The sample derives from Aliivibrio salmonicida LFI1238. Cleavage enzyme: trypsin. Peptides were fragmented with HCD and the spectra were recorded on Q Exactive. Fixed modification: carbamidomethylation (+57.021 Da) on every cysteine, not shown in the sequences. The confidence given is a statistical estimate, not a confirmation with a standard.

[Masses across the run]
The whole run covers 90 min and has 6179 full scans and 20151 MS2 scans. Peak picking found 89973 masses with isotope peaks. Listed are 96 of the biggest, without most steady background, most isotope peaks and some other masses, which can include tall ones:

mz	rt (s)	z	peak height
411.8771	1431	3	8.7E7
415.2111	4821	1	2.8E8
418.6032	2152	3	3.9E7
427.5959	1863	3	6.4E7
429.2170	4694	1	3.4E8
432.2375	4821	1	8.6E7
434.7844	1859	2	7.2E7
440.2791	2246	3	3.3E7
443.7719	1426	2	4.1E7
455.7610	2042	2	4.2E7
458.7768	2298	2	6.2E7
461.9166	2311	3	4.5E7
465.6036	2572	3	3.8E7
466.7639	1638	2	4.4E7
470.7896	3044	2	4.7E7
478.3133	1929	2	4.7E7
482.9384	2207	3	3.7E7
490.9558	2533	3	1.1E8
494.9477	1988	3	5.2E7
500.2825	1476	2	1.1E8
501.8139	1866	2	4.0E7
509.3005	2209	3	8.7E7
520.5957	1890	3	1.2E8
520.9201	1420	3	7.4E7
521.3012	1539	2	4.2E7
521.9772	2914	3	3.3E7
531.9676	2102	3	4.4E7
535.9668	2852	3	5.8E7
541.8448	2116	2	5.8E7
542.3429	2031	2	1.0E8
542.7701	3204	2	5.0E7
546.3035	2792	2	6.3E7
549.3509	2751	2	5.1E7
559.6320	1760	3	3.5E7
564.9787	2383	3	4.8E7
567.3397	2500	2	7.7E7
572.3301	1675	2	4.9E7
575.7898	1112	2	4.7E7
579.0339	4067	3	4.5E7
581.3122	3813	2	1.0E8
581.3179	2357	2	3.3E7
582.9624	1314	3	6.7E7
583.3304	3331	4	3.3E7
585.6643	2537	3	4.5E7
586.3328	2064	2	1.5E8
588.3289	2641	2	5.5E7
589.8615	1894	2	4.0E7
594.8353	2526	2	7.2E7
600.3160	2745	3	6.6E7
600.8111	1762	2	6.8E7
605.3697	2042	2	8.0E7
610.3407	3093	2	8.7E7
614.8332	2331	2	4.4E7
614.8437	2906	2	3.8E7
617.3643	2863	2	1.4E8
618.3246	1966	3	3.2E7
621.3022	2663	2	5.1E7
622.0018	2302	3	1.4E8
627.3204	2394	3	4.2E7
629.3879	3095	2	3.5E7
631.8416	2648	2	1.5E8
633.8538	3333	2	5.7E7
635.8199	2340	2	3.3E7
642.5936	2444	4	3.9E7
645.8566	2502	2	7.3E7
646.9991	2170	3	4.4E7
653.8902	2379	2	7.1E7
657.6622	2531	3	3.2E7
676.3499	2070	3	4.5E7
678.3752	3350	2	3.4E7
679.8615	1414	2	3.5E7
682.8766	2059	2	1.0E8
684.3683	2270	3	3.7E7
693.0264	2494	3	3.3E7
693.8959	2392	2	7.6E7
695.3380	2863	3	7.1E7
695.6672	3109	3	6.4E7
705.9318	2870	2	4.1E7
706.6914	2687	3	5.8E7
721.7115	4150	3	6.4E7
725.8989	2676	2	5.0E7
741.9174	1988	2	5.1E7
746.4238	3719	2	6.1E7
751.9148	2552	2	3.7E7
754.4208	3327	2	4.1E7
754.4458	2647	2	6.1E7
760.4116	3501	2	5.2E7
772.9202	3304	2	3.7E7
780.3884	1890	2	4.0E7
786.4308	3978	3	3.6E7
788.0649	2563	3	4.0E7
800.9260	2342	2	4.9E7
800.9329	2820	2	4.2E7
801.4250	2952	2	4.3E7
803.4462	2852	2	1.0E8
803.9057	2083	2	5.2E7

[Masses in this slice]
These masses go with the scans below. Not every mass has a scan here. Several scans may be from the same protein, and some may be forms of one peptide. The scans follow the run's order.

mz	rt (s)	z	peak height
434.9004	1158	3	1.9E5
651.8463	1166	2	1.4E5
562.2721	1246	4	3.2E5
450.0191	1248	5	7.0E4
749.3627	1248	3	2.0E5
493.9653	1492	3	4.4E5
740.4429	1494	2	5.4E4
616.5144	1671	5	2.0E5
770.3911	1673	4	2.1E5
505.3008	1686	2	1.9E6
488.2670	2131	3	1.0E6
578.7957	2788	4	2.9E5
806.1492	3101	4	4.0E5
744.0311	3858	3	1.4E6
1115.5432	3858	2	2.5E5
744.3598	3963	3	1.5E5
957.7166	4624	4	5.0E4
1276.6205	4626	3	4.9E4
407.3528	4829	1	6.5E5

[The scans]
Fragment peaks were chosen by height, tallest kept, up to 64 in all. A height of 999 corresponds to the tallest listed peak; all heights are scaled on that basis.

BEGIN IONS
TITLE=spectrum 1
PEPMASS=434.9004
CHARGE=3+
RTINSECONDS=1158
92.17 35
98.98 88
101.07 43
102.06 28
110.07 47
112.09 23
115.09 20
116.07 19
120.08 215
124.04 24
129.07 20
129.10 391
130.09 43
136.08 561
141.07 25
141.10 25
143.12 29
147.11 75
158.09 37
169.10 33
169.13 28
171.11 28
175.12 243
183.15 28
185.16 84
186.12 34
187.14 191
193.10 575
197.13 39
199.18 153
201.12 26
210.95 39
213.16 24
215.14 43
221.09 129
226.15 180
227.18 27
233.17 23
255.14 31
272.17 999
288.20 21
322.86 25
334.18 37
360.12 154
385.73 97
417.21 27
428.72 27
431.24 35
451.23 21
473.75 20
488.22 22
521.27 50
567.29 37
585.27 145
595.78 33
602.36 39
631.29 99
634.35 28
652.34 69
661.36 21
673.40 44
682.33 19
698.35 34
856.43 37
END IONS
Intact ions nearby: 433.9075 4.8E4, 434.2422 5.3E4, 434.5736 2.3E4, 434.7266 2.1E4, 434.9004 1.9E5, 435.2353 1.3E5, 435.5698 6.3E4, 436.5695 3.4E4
Leading candidate: GYIIPKPM[Oxidation]DPR
How sure: 99%
From: NADP-dependent malic enzyme (maeB, B6EMM5)
Assigned peaks:
  112.09 imm. R-17
  136.08 imm. Y
  158.09 y1-17
  175.12 y1
  193.10 a2
  199.18 internal II-28
  221.09 b2
  226.15 internal PK
  227.18 internal II
  255.14 y2-17
  272.17 y2
  334.18 b3
  360.12 internal PM[Oxidation]D
  428.72 y7^2
  488.22 internal KPM[Oxidation]D
  567.29 y5-64
  585.27 internal PKPM[Oxidation]D
  631.29 y5
  856.43 y7

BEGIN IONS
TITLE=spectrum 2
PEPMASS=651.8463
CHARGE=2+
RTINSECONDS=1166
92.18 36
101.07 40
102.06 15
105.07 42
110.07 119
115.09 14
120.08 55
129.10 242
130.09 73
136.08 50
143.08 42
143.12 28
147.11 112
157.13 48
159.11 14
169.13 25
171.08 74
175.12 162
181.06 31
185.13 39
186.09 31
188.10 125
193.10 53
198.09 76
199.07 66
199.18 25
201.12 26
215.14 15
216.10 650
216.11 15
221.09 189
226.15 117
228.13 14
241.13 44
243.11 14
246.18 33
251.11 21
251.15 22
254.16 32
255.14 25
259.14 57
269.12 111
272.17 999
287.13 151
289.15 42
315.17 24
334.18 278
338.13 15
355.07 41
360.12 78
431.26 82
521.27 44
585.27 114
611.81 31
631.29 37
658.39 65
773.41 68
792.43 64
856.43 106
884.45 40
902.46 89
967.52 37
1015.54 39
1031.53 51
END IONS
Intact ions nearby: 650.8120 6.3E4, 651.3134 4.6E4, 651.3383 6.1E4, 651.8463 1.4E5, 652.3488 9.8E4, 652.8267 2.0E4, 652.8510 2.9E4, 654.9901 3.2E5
Leading candidate: NTAIEDGGIGQVK at M+1
How sure: 90%
From: Thioredoxin peroxidase (VSAL_I2441, B6EK71)
Assigned peaks:
  101.07 imm. Q
  102.06 imm. E
  129.10 y1-18
  130.09 y1-17
  147.11 y1
  188.10 a2
  198.09 b2-18
  199.07 b2-17
  216.10 b2
  228.13 internal GGI
  246.18 y2
  259.14 a3
  269.12 b3-18
  287.13 b3
  431.26 y4
  658.39 y7
  773.41 y8
  884.45 y9-18
  902.46 y9
  1015.54 y10
Another precursor seems to contribute: GYIIPKPM[Oxidation]DPR (2+), giving y1 175.12, b2 221.09, y2 272.17, b3 334.18, y5 631.29, y7 856.43, b9 1031.53

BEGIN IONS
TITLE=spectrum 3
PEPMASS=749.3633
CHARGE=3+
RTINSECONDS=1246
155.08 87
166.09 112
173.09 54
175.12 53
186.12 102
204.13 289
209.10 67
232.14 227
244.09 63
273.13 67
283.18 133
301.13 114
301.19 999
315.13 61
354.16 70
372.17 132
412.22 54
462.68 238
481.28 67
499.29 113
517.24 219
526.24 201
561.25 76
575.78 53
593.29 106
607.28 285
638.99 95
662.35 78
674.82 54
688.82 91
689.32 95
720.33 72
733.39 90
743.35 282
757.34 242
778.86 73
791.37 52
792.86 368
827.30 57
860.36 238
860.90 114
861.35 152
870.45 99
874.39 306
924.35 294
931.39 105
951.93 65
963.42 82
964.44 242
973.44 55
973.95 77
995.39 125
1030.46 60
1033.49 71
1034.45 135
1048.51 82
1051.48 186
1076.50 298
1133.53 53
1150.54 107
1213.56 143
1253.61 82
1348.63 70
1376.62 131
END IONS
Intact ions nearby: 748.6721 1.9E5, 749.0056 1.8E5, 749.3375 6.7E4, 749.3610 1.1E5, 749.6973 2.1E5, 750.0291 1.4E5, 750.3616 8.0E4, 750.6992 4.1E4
Leading candidate: SEDFREQALHYHAYPTPGK
How sure: 99%
From: NADP-dependent malic enzyme (maeB, B6EMM5)
Assigned peaks:
  155.08 internal PG
  186.12 y2-18
  204.13 y2
  209.10 internal HA
  273.13 internal HY-28
  283.18 y3-18
  301.13 internal HY
  301.19 y3
  372.17 internal YHA
  481.28 y5-18
  499.29 y5
  607.28 b10^2
  638.99 y16^3
  662.35 y6
  688.82 b11^2
  689.32 b11^2+i
  733.39 y7
  743.35 precursor-18^3
  757.34 b12^2
  792.86 b13^2
  870.45 y8
  874.39 b14^2
  963.42 b8
  964.44 b16-18^2
  973.44 b16^2
  973.95 b16^2+i
  1048.51 a9
  1076.50 b9
  1213.56 b10
  1348.63 a11
  1376.62 b11
Another precursor seems to contribute: QALSHAEAGADVVAPSDMM[Oxidation]DGR (3+), giving y1 175.12, y2 232.14, y7 827.30, y8 924.35, y9 995.39, b11 1051.48, b12 1150.54

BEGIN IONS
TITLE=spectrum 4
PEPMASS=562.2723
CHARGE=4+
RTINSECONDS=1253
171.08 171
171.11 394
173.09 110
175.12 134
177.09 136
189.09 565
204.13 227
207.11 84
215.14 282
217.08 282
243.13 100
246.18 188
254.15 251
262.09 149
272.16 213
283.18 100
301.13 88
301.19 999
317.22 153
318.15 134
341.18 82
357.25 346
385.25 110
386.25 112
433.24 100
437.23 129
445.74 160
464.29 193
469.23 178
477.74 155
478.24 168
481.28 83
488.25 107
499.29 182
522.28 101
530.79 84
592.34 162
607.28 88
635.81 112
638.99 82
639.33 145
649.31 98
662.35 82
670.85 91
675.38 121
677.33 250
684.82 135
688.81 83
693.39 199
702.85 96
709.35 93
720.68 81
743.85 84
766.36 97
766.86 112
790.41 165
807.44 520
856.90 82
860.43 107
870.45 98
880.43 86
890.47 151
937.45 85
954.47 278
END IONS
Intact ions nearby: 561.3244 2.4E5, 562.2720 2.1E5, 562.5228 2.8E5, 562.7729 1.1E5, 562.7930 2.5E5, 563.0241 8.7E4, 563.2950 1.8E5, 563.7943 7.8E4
The same neutral mass as scan 3, in a different charge state and at about the same time. Recurring here: that scan's b10^2, b11^2, y2, y3, y5, y6, y8 and y16^3.
Leading candidate: SEDFREQALHYHAYPTPGK
How sure: 99%
From: NADP-dependent malic enzyme (maeB, B6EMM5)
Assigned peaks:
  189.09 a2
  204.13 y2
  217.08 b2
  283.18 y3-18
  301.19 y3
  481.28 y5-18
  499.29 y5
  607.28 b10^2
  638.99 y16^3
  639.33 y16^3+i
  662.35 y6
  677.33 y17^3
  688.81 b11^2
  870.45 y8

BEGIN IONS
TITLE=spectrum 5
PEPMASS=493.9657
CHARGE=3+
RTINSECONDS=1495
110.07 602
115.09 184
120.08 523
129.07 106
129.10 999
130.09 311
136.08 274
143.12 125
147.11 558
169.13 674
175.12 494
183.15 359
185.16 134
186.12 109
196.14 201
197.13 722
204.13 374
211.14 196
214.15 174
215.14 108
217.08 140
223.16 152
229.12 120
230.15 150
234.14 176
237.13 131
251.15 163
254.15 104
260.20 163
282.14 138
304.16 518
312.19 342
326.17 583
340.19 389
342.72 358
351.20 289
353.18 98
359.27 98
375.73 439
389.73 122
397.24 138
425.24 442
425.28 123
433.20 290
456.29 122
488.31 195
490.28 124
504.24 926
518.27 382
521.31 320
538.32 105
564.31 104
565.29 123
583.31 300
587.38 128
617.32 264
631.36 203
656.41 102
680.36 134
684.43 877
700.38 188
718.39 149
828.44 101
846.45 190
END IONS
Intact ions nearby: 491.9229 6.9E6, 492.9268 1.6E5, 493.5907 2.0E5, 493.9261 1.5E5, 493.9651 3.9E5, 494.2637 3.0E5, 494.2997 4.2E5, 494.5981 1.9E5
Leading candidate: QLTKEPVPVEVLK
How sure: 99%
From: NADP-dependent malic enzyme (maeB, B6EMM5)
Assigned peaks:
  129.10 y1-18
  130.09 y1-17
  147.11 y1
  214.15 a2
  260.20 y2
  326.17 b3-17
  340.19 b6-18^2
  342.72 y6^2
  359.27 y3
  389.73 b7-18^2
  425.24 internal VPVE
  488.31 y4
  538.32 internal PVEVL
  583.31 b5-17
  587.38 y5
  680.36 b6-17
  684.43 y6

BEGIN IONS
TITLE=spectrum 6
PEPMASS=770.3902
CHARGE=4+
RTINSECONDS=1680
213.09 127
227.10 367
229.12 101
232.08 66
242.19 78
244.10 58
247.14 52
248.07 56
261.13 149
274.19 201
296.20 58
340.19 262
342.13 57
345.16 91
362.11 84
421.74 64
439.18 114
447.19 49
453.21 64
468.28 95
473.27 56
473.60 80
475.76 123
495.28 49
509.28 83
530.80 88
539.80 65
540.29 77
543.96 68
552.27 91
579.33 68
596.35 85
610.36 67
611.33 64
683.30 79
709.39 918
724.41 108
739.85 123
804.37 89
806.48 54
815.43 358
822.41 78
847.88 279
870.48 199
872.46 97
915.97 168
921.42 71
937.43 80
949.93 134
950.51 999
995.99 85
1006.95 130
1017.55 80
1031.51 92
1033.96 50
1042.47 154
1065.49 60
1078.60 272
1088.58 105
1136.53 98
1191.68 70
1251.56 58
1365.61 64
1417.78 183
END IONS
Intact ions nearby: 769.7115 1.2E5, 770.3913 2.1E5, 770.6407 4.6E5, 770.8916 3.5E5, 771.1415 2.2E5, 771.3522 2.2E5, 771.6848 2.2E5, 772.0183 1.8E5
Leading candidate: LM[Oxidation]ADKPVVFACSNPDPEIKPELAHEVR
How sure: 99%
From: NADP-dependent malic enzyme (maeB, B6EMM5)
Assigned peaks:
  213.09 internal PD
  227.10 internal PE
  232.08 internal AC
  242.19 internal IK
  247.14 internal VF
  248.07 internal CS
  261.13 b2
  274.19 y2
  296.20 internal PVV
  340.19 internal PEI
  342.13 internal DPE
  362.11 internal CSN
  439.18 internal PDPE
  447.19 b4
  468.28 internal PEIK
  473.27 y12^3
  473.60 y12^3+i
  475.76 y8^2
  509.28 b9^2
  530.80 y9-18^2
  539.80 y9^2
  540.29 y4
  543.96 y14^3
  552.27 internal PDPEI
  596.35 y10^2
  611.33 y5
  709.39 y12^2
  724.41 y6
  806.48 b8-64
  815.43 y14^2
  870.48 b8
  872.46 y15^2
  915.97 y16^2
  950.51 y8
  995.99 y17^2
  1017.55 b9
  1031.51 y18^2
  1078.60 y9
  1088.58 b10
  1191.68 y10
  1417.78 y12
Another precursor seems to contribute: EVANGFSELNDAQDQDERFK (3+), giving b2 229.12, y4 579.33, y6 822.41, y7 937.43, y8 1065.49, y9 1136.53, y10 1251.56, y11 1365.61

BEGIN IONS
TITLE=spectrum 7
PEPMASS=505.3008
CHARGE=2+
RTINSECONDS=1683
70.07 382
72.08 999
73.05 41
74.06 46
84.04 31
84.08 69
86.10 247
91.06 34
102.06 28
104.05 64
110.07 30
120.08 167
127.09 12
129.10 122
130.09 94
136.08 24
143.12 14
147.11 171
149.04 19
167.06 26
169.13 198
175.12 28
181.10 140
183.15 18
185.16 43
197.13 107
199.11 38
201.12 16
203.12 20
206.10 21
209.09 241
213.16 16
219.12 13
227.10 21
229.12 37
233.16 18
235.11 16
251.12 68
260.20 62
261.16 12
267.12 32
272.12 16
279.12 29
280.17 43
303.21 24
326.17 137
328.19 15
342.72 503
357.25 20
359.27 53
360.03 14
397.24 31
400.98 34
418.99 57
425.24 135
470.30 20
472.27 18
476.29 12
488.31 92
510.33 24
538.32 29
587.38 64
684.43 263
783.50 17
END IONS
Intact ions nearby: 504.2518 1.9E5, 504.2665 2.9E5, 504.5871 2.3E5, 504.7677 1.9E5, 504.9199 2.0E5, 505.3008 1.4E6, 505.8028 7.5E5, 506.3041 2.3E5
Compared with scan 5, the neutral mass is about 470.29 Da lighter. The peaks in common include that scan's y1, y2, y3, y4, y5, y6 and y6^2.
Leading candidate: EPVPVEVLK
How sure: 99%
From: NADP-dependent malic enzyme (maeB, B6EMM5)
Assigned peaks:
  70.07 imm. P
  72.08 imm. V
  84.04 imm. E-18
  84.08 imm. K-17
  86.10 imm. L/I
  102.06 a1
  129.10 y1-18
  130.09 y1-17
  147.11 y1
  169.13 internal PV-28
  185.16 internal VL-28
  197.13 internal PV
  199.11 a2
  201.12 internal VE-28
  209.09 b2-18
  213.16 internal VL
  227.10 b2
  229.12 internal VE
  260.20 y2
  326.17 b3
  328.19 internal VEV
  342.72 y6^2
  359.27 y3
  425.24 internal VPVE
  470.30 y4-18
  488.31 y4
  538.32 internal PVEVL
  587.38 y5
  684.43 y6
  783.50 y7

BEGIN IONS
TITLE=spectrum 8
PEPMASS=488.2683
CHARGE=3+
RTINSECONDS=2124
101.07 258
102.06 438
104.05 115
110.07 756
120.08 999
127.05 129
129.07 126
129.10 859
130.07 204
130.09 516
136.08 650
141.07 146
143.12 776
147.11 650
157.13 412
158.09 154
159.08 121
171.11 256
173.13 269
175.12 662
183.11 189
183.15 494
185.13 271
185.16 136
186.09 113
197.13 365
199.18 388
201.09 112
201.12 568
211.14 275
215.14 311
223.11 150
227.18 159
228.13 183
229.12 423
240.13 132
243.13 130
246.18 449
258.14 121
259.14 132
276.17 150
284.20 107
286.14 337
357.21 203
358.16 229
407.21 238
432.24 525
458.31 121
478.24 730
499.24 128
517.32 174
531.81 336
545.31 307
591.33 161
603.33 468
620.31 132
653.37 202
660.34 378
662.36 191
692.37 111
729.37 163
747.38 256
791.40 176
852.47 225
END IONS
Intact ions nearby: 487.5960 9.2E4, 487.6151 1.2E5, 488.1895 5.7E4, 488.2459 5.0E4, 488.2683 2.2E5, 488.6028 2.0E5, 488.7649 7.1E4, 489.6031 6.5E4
Leading candidate: RFAGLDSIDIEVK
How sure: 99%
From: NADP-dependent malic enzyme (maeB, B6EMM5)
Assigned peaks:
  102.06 imm. E
  120.08 imm. F
  129.10 y1-18
  130.09 y1-17
  147.11 y1
  246.18 y2
  286.14 internal GLD
  357.21 y3-18
  358.16 internal DIE
  432.24 b4
  517.32 a5
  545.31 b5
  603.33 y5
  660.34 b6
  729.37 b7-18
  747.38 b7

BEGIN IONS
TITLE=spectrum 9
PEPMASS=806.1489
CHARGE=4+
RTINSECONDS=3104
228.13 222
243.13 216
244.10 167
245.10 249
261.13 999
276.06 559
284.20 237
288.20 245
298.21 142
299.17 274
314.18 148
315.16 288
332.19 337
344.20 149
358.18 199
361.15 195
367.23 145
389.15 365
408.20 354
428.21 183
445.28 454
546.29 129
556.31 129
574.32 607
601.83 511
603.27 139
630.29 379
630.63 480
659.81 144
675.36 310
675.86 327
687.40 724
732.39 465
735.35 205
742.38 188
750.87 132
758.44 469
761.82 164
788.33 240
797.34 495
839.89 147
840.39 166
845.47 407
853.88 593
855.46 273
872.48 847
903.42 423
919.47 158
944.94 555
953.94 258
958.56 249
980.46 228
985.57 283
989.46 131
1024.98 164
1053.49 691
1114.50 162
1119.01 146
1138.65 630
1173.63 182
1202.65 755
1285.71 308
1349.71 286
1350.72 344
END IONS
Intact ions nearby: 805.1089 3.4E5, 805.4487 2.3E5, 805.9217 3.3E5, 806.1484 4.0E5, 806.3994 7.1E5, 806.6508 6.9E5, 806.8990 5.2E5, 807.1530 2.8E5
Leading candidate: CDIPVFHDDQHGTAIVTAAGMLNAIELQGK
How sure: 99%
From: NADP-dependent malic enzyme (maeB, B6EMM5)
Assigned peaks:
  228.13 internal LN
  243.13 internal IE
  276.06 b2
  284.20 internal AIV
  299.17 internal LNA
  314.18 y3-18
  315.16 y3-17
  332.19 y3
  344.20 internal PVF
  361.15 a3
  389.15 b3
  428.21 internal NAIE
  445.28 y4
  556.31 y5-18
  574.32 y5
  687.40 y6
  758.44 y7
  761.82 b13^2
  788.33 b14-18^2
  797.34 b14^2
  853.88 b15^2
  855.46 y8-17
  872.48 y8
  903.42 b16^2
  944.94 b17-18^2
  953.94 b17^2
  980.46 b18-18^2
  985.57 y9
  989.46 b18^2
  1024.98 b19^2
  1053.49 b20^2
  1119.01 b21^2
  1173.63 y11

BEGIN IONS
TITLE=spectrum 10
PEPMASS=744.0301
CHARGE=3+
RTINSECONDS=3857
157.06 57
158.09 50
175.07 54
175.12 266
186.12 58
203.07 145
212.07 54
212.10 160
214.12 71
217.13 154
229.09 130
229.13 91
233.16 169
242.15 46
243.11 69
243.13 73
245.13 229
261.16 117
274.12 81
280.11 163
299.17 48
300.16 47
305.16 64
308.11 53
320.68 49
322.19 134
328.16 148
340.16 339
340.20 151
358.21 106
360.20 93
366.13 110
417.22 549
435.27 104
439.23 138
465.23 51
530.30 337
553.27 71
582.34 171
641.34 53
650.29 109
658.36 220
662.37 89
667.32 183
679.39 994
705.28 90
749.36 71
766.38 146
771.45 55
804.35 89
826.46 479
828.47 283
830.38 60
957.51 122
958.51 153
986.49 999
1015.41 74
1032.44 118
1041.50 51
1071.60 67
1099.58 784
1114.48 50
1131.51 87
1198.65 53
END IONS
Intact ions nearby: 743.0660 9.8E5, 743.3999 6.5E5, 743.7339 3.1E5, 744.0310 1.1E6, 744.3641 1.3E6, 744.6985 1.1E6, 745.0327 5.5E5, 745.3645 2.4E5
Leading candidate: SDYPNQVNNVLCFPFIFR
How sure: 99%
From: NADP-dependent malic enzyme (maeB, B6EMM5)
Assigned peaks:
  158.09 y1-17
  175.07 a2
  175.12 y1
  186.12 internal VN-28
  203.07 b2
  212.10 internal PN
  214.12 internal VN
  217.13 internal FP-28
  229.09 internal NN
  233.16 internal FI-28
  243.11 internal NQ
  245.13 internal FP
  261.16 internal FI
  274.12 internal LC
  280.11 internal CF-28
  305.16 y2-17
  308.11 internal CF
  322.19 y2
  328.16 internal VNN
  340.16 internal PNQ
  340.20 y5^2
  358.21 internal PFI
  366.13 b3
  435.27 y3
  439.23 internal PNQV
  553.27 internal PNQVN
  582.34 y4
  662.37 y5-17
  667.32 internal PNQVNN
  679.39 y5
  705.28 b6
  804.35 b7
  826.46 y6
  986.49 y7
  1015.41 b9-17
  1032.44 b9
  1099.58 y8
  1114.48 b10-17
  1131.51 b10
  1198.65 y9

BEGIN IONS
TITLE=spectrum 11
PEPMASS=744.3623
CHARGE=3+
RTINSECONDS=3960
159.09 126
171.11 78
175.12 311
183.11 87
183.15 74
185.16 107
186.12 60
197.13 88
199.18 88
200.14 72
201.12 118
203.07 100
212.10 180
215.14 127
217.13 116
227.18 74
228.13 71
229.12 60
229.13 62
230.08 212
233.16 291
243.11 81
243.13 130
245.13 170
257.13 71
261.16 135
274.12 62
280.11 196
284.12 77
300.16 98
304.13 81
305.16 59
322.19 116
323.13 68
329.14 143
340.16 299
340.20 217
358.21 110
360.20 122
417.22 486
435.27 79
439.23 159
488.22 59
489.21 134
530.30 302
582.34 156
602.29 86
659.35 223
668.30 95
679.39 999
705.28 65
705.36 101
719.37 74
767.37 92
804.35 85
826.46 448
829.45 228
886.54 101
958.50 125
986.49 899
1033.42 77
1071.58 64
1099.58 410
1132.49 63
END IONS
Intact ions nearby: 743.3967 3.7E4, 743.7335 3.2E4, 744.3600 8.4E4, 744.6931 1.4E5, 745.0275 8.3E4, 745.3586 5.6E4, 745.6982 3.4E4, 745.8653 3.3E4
Against scan 10, the neutral mass is about 1.00 Da heavier. The peaks in common include that scan's y2, y3, y4, y5, y5^2, y6, y7 and y8. Shifted by that mass: that scan's b9 to 1033.42, b10 to 1132.49.
Leading candidate: SDYPNQVN[Deamidated]NVLCFPFIFR
How sure: 50%
Competing matches: SDYPNQVNN[Deamidated]VLCFPFIFR 45%
From: NADP-dependent malic enzyme (maeB, B6EMM5)
Assigned peaks under the best match:
  175.12 y1
  203.07 b2
  305.16 y2-17
  322.19 y2
  329.14 internal VN[Deamidated]N
  340.16 internal PNQ
  340.20 y5^2
  358.21 internal PFI
  435.27 y3
  439.23 internal PNQV
  582.34 y4
  668.30 internal PNQVN[Deamidated]N
  679.39 y5
  705.28 b6
  804.35 b7
  826.46 y6
  986.49 y7
  1033.42 b9
  1099.58 y8
  1132.49 b10

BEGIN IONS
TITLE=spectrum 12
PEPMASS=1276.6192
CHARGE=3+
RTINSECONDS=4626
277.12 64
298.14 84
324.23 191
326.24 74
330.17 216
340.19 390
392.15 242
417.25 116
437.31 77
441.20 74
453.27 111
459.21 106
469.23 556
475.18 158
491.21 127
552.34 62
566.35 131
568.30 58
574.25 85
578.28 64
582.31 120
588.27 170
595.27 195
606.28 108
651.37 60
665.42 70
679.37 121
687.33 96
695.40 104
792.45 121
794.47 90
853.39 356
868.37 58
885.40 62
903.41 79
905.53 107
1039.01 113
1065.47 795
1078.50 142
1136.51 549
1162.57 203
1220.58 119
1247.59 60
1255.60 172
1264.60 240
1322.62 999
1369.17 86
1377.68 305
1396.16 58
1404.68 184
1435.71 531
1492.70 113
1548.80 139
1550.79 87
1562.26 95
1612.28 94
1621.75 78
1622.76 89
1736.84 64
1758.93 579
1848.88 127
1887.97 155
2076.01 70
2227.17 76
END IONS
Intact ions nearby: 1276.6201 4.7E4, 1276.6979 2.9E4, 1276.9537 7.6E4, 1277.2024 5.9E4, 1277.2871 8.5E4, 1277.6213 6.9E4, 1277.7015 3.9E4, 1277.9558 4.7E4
Leading candidate: TIDEFVDTVANIADTFGGINLEDIKAPDCFEIER
How sure: 99%
From: NADP-dependent malic enzyme (maeB, B6EMM5)
Assigned peaks:
  330.17 b3
  392.15 internal DEF
  417.25 y3
  441.20 b4-18
  459.21 b4
  491.21 internal DEFV
  578.28 a5
  588.27 b5-18
  606.28 b5
  687.33 b6-18
  853.39 y6
  903.41 b8-18
  1065.47 y8
  1136.51 y9
  1162.57 y20^2
  1255.60 y22^2
  1264.60 y10
  1369.17 y24^2
  1377.68 y11
  1396.16 y25-17^2
  1404.68 y25^2
  1492.70 y12
  1562.26 y28^2
  1621.75 y13
  1622.76 y13+i
  1848.88 y15
  2076.01 y18

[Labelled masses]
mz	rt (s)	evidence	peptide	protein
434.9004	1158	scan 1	GYIIPKPM[Oxidation]DPR	maeB
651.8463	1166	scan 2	NTAIEDGGIGQVK at M+1	Thioredoxin peroxidase (B6EK71)
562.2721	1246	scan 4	SEDFREQALHYHAYPTPGK	maeB
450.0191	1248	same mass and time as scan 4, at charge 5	SEDFREQALHYHAYPTPGK	maeB
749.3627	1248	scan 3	SEDFREQALHYHAYPTPGK	maeB
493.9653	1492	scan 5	QLTKEPVPVEVLK	maeB
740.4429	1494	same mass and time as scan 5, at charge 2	QLTKEPVPVEVLK	maeB
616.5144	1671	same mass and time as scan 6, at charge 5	LM[Oxidation]ADKPVVFACSNPDPEIKPELAHEVR	maeB
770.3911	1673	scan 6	LM[Oxidation]ADKPVVFACSNPDPEIKPELAHEVR	maeB
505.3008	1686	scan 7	EPVPVEVLK	maeB
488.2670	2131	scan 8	RFAGLDSIDIEVK	maeB
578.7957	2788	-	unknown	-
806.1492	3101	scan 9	CDIPVFHDDQHGTAIVTAAGMLNAIELQGK	maeB
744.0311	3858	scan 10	SDYPNQVNNVLCFPFIFR	maeB
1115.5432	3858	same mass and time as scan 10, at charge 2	SDYPNQVNNVLCFPFIFR	maeB
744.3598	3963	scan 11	SDYPNQVN[Deamidated]NVLCFPFIFR (site uncertain)	maeB
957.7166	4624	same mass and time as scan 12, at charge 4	TIDEFVDTVANIADTFGGINLEDIKAPDCFEIER	maeB
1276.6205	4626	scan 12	TIDEFVDTVANIADTFGGINLEDIKAPDCFEIER	maeB
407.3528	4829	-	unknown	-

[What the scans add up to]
- Scans 1, 3, 4, 5, 6, 7, 8, 9, 10, 11 and 12: 9 peptides of NADP-dependent malic enzyme (maeB, B6EMM5). These scans cover residues 2-20, 100-112, 115-148, 154-183, 274-300, 310-327, 351-363 and 375-385 of its 415 residues.